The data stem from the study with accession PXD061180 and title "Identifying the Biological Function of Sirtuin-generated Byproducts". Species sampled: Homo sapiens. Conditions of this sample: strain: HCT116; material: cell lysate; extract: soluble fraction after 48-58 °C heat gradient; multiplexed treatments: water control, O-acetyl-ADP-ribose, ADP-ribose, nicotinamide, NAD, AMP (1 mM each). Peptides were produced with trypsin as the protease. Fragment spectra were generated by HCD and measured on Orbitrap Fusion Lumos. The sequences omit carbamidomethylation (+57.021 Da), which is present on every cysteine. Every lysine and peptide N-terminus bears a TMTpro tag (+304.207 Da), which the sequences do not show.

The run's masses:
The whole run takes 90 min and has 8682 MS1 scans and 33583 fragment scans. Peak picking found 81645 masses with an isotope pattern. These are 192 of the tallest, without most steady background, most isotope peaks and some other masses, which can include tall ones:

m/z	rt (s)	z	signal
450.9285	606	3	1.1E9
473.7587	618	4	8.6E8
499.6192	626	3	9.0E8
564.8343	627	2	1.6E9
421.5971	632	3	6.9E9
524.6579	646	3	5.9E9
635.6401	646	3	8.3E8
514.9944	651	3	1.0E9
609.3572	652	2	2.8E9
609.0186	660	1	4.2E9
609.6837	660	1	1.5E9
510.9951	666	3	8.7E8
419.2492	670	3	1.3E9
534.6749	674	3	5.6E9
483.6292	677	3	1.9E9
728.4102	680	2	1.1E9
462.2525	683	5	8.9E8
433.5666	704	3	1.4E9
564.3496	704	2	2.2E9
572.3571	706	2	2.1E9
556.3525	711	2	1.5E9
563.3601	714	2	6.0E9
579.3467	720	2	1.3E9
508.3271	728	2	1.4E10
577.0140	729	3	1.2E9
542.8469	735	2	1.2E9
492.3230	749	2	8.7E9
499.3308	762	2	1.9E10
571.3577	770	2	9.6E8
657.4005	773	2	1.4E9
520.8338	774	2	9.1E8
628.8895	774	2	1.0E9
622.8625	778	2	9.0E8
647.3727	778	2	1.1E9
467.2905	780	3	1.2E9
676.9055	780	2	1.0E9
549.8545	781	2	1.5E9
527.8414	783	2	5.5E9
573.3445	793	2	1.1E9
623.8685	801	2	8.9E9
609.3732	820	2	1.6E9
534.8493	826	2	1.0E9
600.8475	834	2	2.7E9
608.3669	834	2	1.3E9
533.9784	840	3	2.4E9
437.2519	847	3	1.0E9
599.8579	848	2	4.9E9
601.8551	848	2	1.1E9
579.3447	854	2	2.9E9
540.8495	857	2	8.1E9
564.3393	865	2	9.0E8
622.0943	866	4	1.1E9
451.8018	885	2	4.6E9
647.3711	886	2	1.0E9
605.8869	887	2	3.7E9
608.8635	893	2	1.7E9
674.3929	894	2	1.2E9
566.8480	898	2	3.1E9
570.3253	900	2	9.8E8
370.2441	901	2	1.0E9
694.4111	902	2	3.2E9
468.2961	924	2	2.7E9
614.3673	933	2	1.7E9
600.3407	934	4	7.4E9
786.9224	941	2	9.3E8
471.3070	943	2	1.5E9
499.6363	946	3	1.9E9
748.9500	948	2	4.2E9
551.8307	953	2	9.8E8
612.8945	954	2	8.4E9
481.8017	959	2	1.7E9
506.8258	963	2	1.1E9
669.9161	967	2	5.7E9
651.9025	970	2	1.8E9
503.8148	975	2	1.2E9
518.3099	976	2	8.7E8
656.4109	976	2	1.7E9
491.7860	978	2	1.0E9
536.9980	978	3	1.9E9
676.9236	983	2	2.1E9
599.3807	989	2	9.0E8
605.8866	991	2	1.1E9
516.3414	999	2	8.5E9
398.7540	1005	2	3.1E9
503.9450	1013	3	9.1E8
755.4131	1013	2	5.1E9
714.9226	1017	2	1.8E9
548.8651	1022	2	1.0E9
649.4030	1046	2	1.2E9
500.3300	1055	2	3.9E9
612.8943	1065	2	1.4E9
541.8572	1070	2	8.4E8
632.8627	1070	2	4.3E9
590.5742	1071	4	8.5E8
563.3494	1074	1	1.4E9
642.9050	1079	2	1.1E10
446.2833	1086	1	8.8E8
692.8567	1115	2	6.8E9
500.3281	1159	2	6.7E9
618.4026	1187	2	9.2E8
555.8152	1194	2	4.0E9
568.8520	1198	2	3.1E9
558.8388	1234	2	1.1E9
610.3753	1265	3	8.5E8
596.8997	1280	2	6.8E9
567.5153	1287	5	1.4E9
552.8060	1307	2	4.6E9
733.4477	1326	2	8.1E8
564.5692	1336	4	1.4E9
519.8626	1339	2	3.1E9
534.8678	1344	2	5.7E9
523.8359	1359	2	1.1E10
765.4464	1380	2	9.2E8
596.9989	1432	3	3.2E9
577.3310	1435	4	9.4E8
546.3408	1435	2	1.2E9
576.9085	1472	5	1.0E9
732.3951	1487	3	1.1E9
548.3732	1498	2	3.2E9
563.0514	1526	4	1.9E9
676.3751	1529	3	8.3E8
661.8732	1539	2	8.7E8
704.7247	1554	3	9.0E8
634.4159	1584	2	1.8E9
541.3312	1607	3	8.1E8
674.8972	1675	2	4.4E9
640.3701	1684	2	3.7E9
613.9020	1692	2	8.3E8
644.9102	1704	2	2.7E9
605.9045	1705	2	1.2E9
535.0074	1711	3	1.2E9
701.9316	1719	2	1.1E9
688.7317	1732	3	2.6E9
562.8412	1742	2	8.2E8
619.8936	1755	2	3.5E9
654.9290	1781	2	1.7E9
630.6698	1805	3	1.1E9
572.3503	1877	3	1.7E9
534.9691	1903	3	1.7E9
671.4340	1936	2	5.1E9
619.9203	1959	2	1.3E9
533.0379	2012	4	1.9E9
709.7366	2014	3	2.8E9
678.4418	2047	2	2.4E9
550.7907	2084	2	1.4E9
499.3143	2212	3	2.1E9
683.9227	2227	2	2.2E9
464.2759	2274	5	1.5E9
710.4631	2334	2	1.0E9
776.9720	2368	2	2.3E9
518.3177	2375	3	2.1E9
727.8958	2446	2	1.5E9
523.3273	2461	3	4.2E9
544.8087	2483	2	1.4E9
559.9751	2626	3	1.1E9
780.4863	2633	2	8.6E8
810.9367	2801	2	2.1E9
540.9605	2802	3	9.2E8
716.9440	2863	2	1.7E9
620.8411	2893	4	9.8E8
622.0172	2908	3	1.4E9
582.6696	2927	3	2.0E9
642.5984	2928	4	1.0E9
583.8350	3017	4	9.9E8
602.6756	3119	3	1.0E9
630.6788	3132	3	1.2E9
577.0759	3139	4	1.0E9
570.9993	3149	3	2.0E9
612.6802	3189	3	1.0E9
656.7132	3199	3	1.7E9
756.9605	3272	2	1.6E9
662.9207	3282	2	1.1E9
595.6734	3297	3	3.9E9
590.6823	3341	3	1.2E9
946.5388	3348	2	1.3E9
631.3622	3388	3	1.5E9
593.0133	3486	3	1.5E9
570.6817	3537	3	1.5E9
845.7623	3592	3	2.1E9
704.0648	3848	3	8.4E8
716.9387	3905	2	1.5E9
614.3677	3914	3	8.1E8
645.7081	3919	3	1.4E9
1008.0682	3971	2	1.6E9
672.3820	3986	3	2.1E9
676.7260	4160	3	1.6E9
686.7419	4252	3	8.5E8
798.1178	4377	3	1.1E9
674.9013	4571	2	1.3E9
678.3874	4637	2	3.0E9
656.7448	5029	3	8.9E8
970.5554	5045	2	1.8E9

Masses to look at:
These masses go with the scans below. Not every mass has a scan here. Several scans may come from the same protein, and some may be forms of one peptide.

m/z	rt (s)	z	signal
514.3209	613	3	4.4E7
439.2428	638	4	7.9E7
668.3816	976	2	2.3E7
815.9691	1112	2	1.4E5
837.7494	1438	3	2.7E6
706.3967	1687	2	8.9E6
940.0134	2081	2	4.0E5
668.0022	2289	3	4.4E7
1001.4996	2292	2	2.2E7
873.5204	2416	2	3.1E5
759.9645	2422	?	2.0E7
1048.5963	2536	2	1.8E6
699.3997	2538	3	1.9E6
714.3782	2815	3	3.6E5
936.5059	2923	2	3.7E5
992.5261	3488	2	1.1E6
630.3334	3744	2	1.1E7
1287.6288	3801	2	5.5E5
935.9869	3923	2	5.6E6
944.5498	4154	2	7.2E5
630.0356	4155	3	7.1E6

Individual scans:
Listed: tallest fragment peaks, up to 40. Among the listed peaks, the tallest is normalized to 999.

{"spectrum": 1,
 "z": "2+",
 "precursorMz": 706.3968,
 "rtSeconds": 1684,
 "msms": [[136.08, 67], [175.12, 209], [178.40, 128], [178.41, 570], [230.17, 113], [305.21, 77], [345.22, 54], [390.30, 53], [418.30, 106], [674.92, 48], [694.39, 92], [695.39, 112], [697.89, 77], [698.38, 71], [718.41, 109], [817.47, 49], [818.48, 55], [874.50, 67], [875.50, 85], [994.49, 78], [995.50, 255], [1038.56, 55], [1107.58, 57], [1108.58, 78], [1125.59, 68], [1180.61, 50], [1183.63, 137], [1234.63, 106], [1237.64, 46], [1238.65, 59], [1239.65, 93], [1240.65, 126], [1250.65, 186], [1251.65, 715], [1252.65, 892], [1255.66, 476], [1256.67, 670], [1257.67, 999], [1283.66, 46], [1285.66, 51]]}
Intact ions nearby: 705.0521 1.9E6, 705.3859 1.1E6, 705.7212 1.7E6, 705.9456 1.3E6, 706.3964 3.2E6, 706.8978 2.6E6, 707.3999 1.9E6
Fragment assignments:
175.12: y1
694.39: y6
994.49: y9
418.30: b1
718.41: b4
817.47: b5
874.50: b6
390.30: a1
136.08: imm(Y)
305.21: tag ion
Likeliest peptide: LGNEVGYSIR, 90%

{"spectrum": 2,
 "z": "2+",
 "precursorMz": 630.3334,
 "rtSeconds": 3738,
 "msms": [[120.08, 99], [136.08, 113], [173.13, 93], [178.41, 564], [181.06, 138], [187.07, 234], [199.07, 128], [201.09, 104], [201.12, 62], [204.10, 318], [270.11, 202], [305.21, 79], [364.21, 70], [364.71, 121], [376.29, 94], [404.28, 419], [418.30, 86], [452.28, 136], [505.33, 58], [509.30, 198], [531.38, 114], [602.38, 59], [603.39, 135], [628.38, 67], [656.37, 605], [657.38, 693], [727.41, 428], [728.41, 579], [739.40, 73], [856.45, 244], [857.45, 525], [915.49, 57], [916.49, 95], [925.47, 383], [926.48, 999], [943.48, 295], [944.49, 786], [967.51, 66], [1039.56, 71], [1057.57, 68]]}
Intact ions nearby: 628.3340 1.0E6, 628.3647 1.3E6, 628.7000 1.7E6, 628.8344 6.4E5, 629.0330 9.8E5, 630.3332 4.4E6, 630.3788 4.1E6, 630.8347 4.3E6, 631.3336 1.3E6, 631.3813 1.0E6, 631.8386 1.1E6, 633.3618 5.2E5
Fragment assignments:
204.10: y2
452.28: b1
509.30: b2
656.37: b3
727.41: b4
856.45: b5
943.48: b6
187.07: y2-NH3
925.47: b6-H2O
628.38: a3
915.49: a6
120.08: imm(F)
305.21: tag ion
Likeliest peptide: FGFAESIAN, 99%

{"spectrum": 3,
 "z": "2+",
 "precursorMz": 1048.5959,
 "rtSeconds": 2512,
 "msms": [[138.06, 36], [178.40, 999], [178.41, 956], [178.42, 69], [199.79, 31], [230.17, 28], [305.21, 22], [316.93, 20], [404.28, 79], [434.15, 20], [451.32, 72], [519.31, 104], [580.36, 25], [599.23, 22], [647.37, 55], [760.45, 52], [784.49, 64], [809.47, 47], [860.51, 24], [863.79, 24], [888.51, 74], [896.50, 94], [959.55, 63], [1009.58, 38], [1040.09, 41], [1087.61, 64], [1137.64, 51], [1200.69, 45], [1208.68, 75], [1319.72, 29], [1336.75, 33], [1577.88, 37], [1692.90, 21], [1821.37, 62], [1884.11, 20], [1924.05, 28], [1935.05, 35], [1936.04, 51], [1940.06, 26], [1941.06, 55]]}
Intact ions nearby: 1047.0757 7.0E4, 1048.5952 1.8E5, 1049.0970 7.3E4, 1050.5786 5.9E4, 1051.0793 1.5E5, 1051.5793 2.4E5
Fragment assignments:
451.32: y1
580.36: y2
809.47: y4
896.50: y5
1009.58: y6
1137.64: y7
1208.68: y8
1336.75: y9
1577.88: y11
1692.90: y12
404.28: b1
519.31: b2
647.37: b3
760.45: b4
888.51: b5
959.55: b6
1087.61: b7
1200.69: b8
1319.72: y9-NH3
860.51: a5
1040.09: precursor-NH3 2+
305.21: tag ion
Likeliest peptide: VDQLQAQLSTQEK, 99%

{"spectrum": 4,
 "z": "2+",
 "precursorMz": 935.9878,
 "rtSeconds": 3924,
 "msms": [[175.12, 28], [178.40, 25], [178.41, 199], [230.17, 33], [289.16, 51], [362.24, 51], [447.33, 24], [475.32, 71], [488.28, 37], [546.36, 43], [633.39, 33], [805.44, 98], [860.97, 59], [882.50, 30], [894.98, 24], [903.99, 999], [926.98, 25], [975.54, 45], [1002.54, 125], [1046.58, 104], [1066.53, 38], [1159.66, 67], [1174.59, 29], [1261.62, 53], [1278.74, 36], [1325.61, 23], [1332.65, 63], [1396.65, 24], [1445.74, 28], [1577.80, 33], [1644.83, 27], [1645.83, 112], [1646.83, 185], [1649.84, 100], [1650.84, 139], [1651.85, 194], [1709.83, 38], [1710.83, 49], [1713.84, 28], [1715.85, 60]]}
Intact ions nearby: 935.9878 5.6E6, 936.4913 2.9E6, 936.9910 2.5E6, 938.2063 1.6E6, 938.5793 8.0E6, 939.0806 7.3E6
Fragment assignments:
175.12: y1
289.16: y2
1066.53: y9
1325.61: y12
1396.65: y13
362.24: b1
475.32: b2
546.36: b3
633.39: b4
805.44: b6
975.54: b8
1046.58: b9
1159.66: b10
1002.54: y9-CH4SO
1174.59: y11-CH4SO
1261.62: y12-CH4SO
1332.65: y13-CH4SO
1445.74: y14-CH4SO
447.33: a2
903.99: precursor-CH4SO 2+
926.98: precursor-H2O 2+
Likeliest peptide: GLASGDVAAIFM(+15.99)ENR, 99%

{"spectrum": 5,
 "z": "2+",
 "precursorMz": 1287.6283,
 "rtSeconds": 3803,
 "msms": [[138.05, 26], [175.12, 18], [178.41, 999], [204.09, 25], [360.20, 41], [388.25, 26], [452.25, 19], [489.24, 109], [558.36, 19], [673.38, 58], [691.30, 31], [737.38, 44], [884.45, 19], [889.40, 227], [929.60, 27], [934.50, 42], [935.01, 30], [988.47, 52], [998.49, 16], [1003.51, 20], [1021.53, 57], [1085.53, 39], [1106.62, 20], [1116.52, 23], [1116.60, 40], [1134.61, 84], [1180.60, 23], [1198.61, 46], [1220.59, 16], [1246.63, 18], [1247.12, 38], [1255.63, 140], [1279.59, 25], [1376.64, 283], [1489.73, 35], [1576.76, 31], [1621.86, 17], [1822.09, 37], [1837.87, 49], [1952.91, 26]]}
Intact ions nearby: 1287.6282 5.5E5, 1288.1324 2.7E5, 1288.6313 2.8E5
Fragment assignments:
175.12: y1
360.20: y4
489.24: y5
691.30: y7
889.40: y9
988.47: y10
1116.52: y11
1279.59: y12
1376.64: y13
1489.73: y14
1576.76: y15
1837.87: y17
1952.91: y18
452.25: b1
737.38: b4
884.45: b5
998.49: b6
1085.53: b7
1198.61: b8
558.36: b3-CH4SO
673.38: b4-CH4SO
934.50: b6-CH4SO
1021.53: b7-CH4SO
1134.61: b8-CH4SO
1180.60: b8-H2O
1621.86: b12-CH4SO
1255.63: precursor-CH4SO 2+
Likeliest peptide: M(+15.99)GLDFNSLPYQVPTSDEGGAR, 99%

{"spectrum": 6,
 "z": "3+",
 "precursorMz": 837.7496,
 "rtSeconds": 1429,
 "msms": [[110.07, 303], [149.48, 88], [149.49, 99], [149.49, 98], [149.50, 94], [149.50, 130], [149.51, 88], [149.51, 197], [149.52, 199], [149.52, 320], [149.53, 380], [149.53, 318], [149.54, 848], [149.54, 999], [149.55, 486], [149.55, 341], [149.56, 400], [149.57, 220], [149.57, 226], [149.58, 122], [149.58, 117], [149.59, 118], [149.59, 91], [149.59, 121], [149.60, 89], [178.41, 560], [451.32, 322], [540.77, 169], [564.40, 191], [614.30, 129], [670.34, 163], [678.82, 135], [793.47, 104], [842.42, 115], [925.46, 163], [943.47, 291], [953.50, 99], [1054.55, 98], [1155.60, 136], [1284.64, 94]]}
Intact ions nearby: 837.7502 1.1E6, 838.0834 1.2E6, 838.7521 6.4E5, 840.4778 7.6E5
Fragment assignments:
451.32: y1
564.40: y2
793.47: y4
953.50: y5
1054.55: y6
1155.60: y7
1284.64: y8
670.34: b3
842.42: b5
943.47: b6
540.77: b7 2+
614.30: b8 2+
678.82: b9 2+
925.46: b6-H2O
110.07: imm(H)
Likeliest peptide: SYDATTHFETTCNDIK, 99%

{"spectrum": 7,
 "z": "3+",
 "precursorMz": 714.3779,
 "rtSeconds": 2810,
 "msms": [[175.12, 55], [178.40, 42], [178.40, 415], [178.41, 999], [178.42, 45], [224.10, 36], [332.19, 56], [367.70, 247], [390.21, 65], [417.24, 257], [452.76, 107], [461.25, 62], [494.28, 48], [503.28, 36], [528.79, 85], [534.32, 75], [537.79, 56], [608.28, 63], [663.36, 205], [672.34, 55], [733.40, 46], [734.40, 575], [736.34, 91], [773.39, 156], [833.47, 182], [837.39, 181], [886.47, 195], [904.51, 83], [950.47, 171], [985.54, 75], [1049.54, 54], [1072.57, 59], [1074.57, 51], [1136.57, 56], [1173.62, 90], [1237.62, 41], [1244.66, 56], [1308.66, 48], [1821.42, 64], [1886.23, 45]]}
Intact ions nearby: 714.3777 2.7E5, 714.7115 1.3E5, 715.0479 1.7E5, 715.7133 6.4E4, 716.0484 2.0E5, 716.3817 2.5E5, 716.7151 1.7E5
Fragment assignments:
175.12: y1
390.21: y3
461.25: y4
608.28: y5
736.34: y6
837.39: y7
950.47: y8
1049.54: y9
1136.57: y10
1237.62: y11
1308.66: y12
534.32: b3
663.36: b4
734.40: b5
833.47: b6
904.51: b7
672.34: y6-CH4SO
773.39: y7-CH4SO
886.47: y8-CH4SO
985.54: y9-CH4SO
1072.57: y10-CH4SO
1173.62: y11-CH4SO
1244.66: y12-CH4SO
1074.57: b9-H2O
Likeliest peptide: SAAEAVATSVLTQM(+15.99)ASQR, 99%

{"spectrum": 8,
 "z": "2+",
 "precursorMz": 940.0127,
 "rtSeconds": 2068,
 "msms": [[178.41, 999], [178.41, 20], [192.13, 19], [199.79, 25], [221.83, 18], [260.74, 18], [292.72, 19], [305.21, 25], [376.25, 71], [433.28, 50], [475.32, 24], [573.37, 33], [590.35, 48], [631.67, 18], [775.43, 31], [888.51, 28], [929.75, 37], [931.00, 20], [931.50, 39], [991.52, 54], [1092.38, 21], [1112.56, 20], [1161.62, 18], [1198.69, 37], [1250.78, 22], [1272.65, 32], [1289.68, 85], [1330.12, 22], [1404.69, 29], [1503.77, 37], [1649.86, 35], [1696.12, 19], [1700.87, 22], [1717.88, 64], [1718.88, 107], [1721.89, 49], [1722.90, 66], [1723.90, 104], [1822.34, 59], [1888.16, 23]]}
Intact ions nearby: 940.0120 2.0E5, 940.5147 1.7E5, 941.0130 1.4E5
Fragment assignments:
991.52: y9
1161.62: y11
1289.68: y12
1503.77: y14
376.25: b1
475.32: b2
590.35: b3
775.43: b5
888.51: b6
1272.65: y12-NH3
931.00: precursor-H2O 2+
931.50: precursor-NH3 2+
305.21: tag ion
Likeliest peptide: AVDQGISNTSLLNSR, 90%

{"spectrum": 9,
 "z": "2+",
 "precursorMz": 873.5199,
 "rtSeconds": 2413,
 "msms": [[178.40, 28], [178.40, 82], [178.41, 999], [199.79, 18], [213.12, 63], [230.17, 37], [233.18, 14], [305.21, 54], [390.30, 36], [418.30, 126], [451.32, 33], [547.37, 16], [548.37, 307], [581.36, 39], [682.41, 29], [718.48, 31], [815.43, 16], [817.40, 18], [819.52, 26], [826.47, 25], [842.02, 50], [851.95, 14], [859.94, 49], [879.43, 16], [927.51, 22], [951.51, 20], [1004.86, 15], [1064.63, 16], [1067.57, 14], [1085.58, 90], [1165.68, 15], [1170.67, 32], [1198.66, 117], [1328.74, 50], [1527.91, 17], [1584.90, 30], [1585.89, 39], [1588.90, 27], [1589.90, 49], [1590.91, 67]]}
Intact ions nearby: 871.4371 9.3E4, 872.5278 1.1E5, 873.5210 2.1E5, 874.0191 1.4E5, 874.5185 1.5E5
Fragment assignments:
451.32: y1
548.37: y2
718.48: y4
819.52: y5
1064.63: y8
1165.68: y9
1328.74: y10
418.30: b1
581.36: b2
682.41: b3
826.47: b5
927.51: b6
1085.58: b8
1198.66: b9
1067.57: b8-H2O
390.30: a1
1170.67: a9
305.21: tag ion
Likeliest peptide: IYTSGTTGLPK, 35%; or LYTSGTTGLPK, 30%; or IYTSGTTGIPK, 30%
Mass alone cannot separate the I and L versions.

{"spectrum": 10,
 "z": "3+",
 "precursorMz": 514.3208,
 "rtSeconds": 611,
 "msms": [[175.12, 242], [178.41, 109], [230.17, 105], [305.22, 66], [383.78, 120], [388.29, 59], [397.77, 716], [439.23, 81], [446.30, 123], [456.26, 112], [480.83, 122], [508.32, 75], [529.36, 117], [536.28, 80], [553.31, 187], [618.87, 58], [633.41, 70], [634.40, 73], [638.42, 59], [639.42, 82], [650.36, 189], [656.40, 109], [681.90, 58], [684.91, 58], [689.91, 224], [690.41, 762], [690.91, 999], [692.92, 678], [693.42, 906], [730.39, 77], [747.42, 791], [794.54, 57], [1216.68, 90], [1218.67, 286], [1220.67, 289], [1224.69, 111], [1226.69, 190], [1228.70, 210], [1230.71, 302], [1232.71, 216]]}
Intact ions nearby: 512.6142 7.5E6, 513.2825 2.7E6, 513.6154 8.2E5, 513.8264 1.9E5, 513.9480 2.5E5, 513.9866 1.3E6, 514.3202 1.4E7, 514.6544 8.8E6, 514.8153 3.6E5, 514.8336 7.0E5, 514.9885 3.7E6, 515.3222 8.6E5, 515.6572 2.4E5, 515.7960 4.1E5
Fragment assignments:
175.12: y1
456.26: y4
553.31: y5
650.36: y6
747.42: y7
794.54: b2
397.77: b2 2+
446.30: b3 2+
439.23: y4-NH3
536.28: y5-NH3
730.39: y7-NH3
508.32: precursor-H2O 3+
305.22: tag ion
Likeliest peptide: GKPPPPPSR, 99%

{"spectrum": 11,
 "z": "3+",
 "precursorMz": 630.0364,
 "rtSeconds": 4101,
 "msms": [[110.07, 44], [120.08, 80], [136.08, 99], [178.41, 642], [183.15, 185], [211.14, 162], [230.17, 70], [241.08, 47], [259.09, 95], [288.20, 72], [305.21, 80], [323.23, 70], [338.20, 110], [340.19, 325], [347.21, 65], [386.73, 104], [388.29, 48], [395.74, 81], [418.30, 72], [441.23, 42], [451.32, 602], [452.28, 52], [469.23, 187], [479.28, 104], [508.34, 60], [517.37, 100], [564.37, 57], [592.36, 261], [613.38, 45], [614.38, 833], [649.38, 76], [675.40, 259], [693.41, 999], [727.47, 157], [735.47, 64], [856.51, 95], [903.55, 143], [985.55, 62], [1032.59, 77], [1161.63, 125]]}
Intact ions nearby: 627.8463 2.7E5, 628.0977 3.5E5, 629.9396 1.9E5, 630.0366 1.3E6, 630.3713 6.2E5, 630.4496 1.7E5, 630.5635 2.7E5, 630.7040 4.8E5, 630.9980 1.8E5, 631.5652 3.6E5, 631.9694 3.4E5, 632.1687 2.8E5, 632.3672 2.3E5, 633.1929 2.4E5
Fragment assignments:
451.32: y1
614.38: y2
727.47: y3
856.51: y4
985.55: y5
479.28: b2
592.36: b3
693.41: b4
903.55: b6
1032.59: b7
1161.63: b8
675.40: b4-H2O
564.37: a3
183.15: internal PL-CO
211.14: internal PL
241.08: internal EE-H2O
259.09: internal EE
340.19: internal PLE
441.23: internal TPLE
469.23: internal PLEE
136.08: imm(Y)
305.21: tag ion
Likeliest peptide: SSITPLEELYK, 99%

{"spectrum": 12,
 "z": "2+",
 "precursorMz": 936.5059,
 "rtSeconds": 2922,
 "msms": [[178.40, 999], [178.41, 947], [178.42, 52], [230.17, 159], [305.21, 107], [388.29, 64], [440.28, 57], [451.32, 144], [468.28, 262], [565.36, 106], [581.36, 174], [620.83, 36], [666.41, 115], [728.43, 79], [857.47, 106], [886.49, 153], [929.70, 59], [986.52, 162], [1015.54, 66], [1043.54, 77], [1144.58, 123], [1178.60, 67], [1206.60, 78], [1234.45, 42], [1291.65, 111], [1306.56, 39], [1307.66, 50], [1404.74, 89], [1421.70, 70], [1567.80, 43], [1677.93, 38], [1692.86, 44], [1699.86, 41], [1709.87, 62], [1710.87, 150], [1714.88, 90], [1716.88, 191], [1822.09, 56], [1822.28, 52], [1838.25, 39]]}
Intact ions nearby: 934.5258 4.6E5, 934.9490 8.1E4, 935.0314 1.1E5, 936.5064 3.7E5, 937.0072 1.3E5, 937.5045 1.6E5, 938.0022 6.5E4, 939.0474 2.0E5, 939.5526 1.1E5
Fragment assignments:
451.32: y1
565.36: y2
666.41: y3
886.49: y5
1015.54: y6
1144.58: y7
1291.65: y8
1404.74: y9
468.28: b1
581.36: b2
728.43: b3
857.47: b4
986.52: b5
1043.54: b6
1206.60: b7
1307.66: b8
1421.70: b9
440.28: a1
1178.60: a7
305.21: tag ion
Likeliest peptide: YLFEEGYTNK, 99%

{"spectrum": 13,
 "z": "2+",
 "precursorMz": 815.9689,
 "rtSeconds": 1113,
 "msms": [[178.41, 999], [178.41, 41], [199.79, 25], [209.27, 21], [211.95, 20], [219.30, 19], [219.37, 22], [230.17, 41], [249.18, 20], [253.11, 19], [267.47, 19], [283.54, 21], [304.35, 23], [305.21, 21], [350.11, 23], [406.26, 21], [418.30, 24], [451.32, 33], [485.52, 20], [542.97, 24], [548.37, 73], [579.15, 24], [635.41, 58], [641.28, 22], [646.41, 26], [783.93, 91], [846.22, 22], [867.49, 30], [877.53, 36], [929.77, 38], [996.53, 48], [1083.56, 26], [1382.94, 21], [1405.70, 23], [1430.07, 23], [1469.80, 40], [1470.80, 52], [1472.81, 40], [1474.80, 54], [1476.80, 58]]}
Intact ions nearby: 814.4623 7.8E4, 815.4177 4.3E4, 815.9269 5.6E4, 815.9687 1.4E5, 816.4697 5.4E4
Fragment assignments:
451.32: y1
548.37: y2
635.41: y3
877.53: y5
406.26: b1
867.49: b5
996.53: b6
1083.56: b7
305.21: tag ion
Likeliest peptide: TQGYLESPK, 90%

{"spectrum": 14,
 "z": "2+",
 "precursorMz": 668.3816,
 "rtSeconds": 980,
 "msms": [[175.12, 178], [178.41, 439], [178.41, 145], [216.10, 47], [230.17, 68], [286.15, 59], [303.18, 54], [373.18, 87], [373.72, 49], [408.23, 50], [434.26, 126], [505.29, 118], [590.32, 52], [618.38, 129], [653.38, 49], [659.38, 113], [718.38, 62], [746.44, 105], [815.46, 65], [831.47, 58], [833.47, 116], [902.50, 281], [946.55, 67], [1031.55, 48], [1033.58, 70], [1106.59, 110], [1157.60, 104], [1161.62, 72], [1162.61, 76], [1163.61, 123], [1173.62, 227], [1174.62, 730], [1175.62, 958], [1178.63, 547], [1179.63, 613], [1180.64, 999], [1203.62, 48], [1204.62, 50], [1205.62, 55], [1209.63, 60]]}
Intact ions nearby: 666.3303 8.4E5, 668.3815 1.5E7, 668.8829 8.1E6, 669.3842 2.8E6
Fragment assignments:
175.12: y1
303.18: y2
590.32: y5
718.38: y6
831.47: y7
902.50: y8
434.26: b1
505.29: b2
618.38: b3
746.44: b4
833.47: b5
946.55: b6
1033.58: b7
286.15: y2-NH3
373.18: y3-NH3
815.46: b5-H2O
659.38: precursor-H2O 2+
Likeliest peptide: EALQSLSQR, 99%

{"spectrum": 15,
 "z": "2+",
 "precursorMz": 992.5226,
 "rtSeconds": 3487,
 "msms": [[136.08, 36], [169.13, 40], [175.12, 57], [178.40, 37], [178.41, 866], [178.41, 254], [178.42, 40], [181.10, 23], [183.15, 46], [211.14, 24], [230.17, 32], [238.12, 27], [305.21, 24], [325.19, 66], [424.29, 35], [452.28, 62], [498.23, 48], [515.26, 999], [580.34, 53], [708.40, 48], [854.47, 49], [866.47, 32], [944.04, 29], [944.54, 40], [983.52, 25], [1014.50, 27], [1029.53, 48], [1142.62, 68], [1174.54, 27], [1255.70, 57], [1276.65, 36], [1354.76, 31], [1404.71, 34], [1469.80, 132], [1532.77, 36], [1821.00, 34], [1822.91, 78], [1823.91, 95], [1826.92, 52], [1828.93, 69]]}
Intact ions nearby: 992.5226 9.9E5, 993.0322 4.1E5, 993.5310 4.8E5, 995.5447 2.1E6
Fragment assignments:
175.12: y1
515.26: y4
1276.65: y11
1404.71: y12
1532.77: y13
452.28: b1
580.34: b2
708.40: b3
866.47: b5
1029.53: b6
1142.62: b7
1255.70: b8
1354.76: b9
1469.80: b10
498.23: y4-NH3
424.29: a1
983.52: precursor-H2O 2+
136.08: imm(Y)
305.21: tag ion
Likeliest peptide: FQQGTYLLVDPNER, 99%

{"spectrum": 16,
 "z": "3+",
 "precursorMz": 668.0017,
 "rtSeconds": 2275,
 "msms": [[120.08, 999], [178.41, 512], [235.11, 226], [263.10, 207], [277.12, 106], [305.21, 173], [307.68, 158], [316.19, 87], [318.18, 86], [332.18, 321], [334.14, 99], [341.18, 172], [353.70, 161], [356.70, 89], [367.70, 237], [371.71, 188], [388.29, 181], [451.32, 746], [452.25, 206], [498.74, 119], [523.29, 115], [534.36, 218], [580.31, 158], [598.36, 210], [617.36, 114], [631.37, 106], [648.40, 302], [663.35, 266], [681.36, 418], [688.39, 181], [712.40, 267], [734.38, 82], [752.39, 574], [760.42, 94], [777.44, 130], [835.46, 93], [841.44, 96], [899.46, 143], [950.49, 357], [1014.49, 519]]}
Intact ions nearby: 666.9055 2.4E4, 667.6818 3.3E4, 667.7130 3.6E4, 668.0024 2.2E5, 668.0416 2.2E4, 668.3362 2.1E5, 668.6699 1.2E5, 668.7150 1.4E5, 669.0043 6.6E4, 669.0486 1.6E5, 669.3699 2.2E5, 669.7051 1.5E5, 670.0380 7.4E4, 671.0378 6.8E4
Fragment assignments:
451.32: y1
598.36: y2
712.40: y3
356.70: y3 2+
841.44: y4
452.25: b1
523.29: b2
580.31: b3
681.36: b4
752.39: b5
899.46: b6
1014.49: b7
534.36: y2-CH4SO
648.40: y3-CH4SO
777.44: y4-CH4SO
617.36: b4-CH4SO
663.35: b4-H2O
688.39: b5-CH4SO
734.38: b5-H2O
835.46: b6-CH4SO
950.49: b7-CH4SO
235.11: internal FD-CO
263.10: internal FD
277.12: internal FE
334.14: internal AFD
120.08: imm(F)
305.21: tag ion
Likeliest peptide: M(+15.99)AGTAFDFENM(+15.99)K, 99%

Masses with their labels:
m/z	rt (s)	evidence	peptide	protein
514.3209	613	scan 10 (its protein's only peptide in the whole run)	GKPPPPPSR	WIPF2 (rests on one peptide)
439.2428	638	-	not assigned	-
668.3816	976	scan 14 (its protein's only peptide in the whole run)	EALQSLSQR	EML3 (rests on one peptide)
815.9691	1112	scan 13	TQGYLESPK	ATF7
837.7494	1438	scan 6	SYDATTHFETTCNDIK	GDI1
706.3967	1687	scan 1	LGNEVGYSIR	DHX16
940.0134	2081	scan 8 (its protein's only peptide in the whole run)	AVDQGISNTSLLNSR	MTFR2 (rests on one peptide)
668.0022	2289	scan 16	M(+15.99)AGTAFDFENM(+15.99)K	GDI1
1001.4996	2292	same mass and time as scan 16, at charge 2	M(+15.99)AGTAFDFENM(+15.99)K	GDI1
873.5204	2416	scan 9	IYTSGTTGLPK (I or L uncertain)	SLC27A4 (or a close relative)
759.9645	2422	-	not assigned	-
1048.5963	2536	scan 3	VDQLQAQLSTQEK	CALCOCO2
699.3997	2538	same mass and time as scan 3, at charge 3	VDQLQAQLSTQEK	CALCOCO2
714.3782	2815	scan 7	SAAEAVATSVLTQM(+15.99)ASQR	ATF7
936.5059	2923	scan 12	YLFEEGYTNK	DHX16
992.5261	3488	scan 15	FQQGTYLLVDPNER	EXOSC9
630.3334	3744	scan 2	FGFAESIAN	EXOSC9
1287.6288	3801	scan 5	M(+15.99)GLDFNSLPYQVPTSDEGGAR	CALCOCO2
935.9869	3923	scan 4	GLASGDVAAIFM(+15.99)ENR	SLC27A4
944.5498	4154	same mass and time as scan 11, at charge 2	SSITPLEELYK	GDI1
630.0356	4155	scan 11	SSITPLEELYK	GDI1

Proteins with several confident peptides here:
- Scans 1 and 12: 2 peptides of Pre-mRNA-splicing factor ATP-dependent RNA helicase DHX16 (DHX16, O60231). These scans cover residues 435-444 and 473-482 of its 1041 residues.
- Scans 2 and 15: 2 peptides of Exosome complex component RRP45 (EXOSC9, Q06265). These scans cover residues 199-212 and 282-290 of its 439 residues.
- Scans 3 and 5: 2 peptides of Calcium-binding and coiled-coil domain-containing protein 2 (CALCOCO2, Q13137). These scans cover residues 230-242 and 349-369 of its 446 residues.
- Scans 4 and 9: 2 peptides of Long-chain fatty acid transport protein 4 (SLC27A4, Q6P1M0). These scans cover residues 122-136 and 244-254 of its 643 residues. 1 of the peptides could also come from a close relative.
- Scans 6, 11 and 16: 3 peptides of Rab GDP dissociation inhibitor alpha (GDI1, P31150). These scans cover residues 44-54, 403-418 and 424-435 of its 447 residues.
- Scans 7 and 13: 2 peptides of Cyclic AMP-dependent transcription factor ATF-7 (ATF7, P17544). These scans cover residues 407-415 and 444-461 of its 483 residues.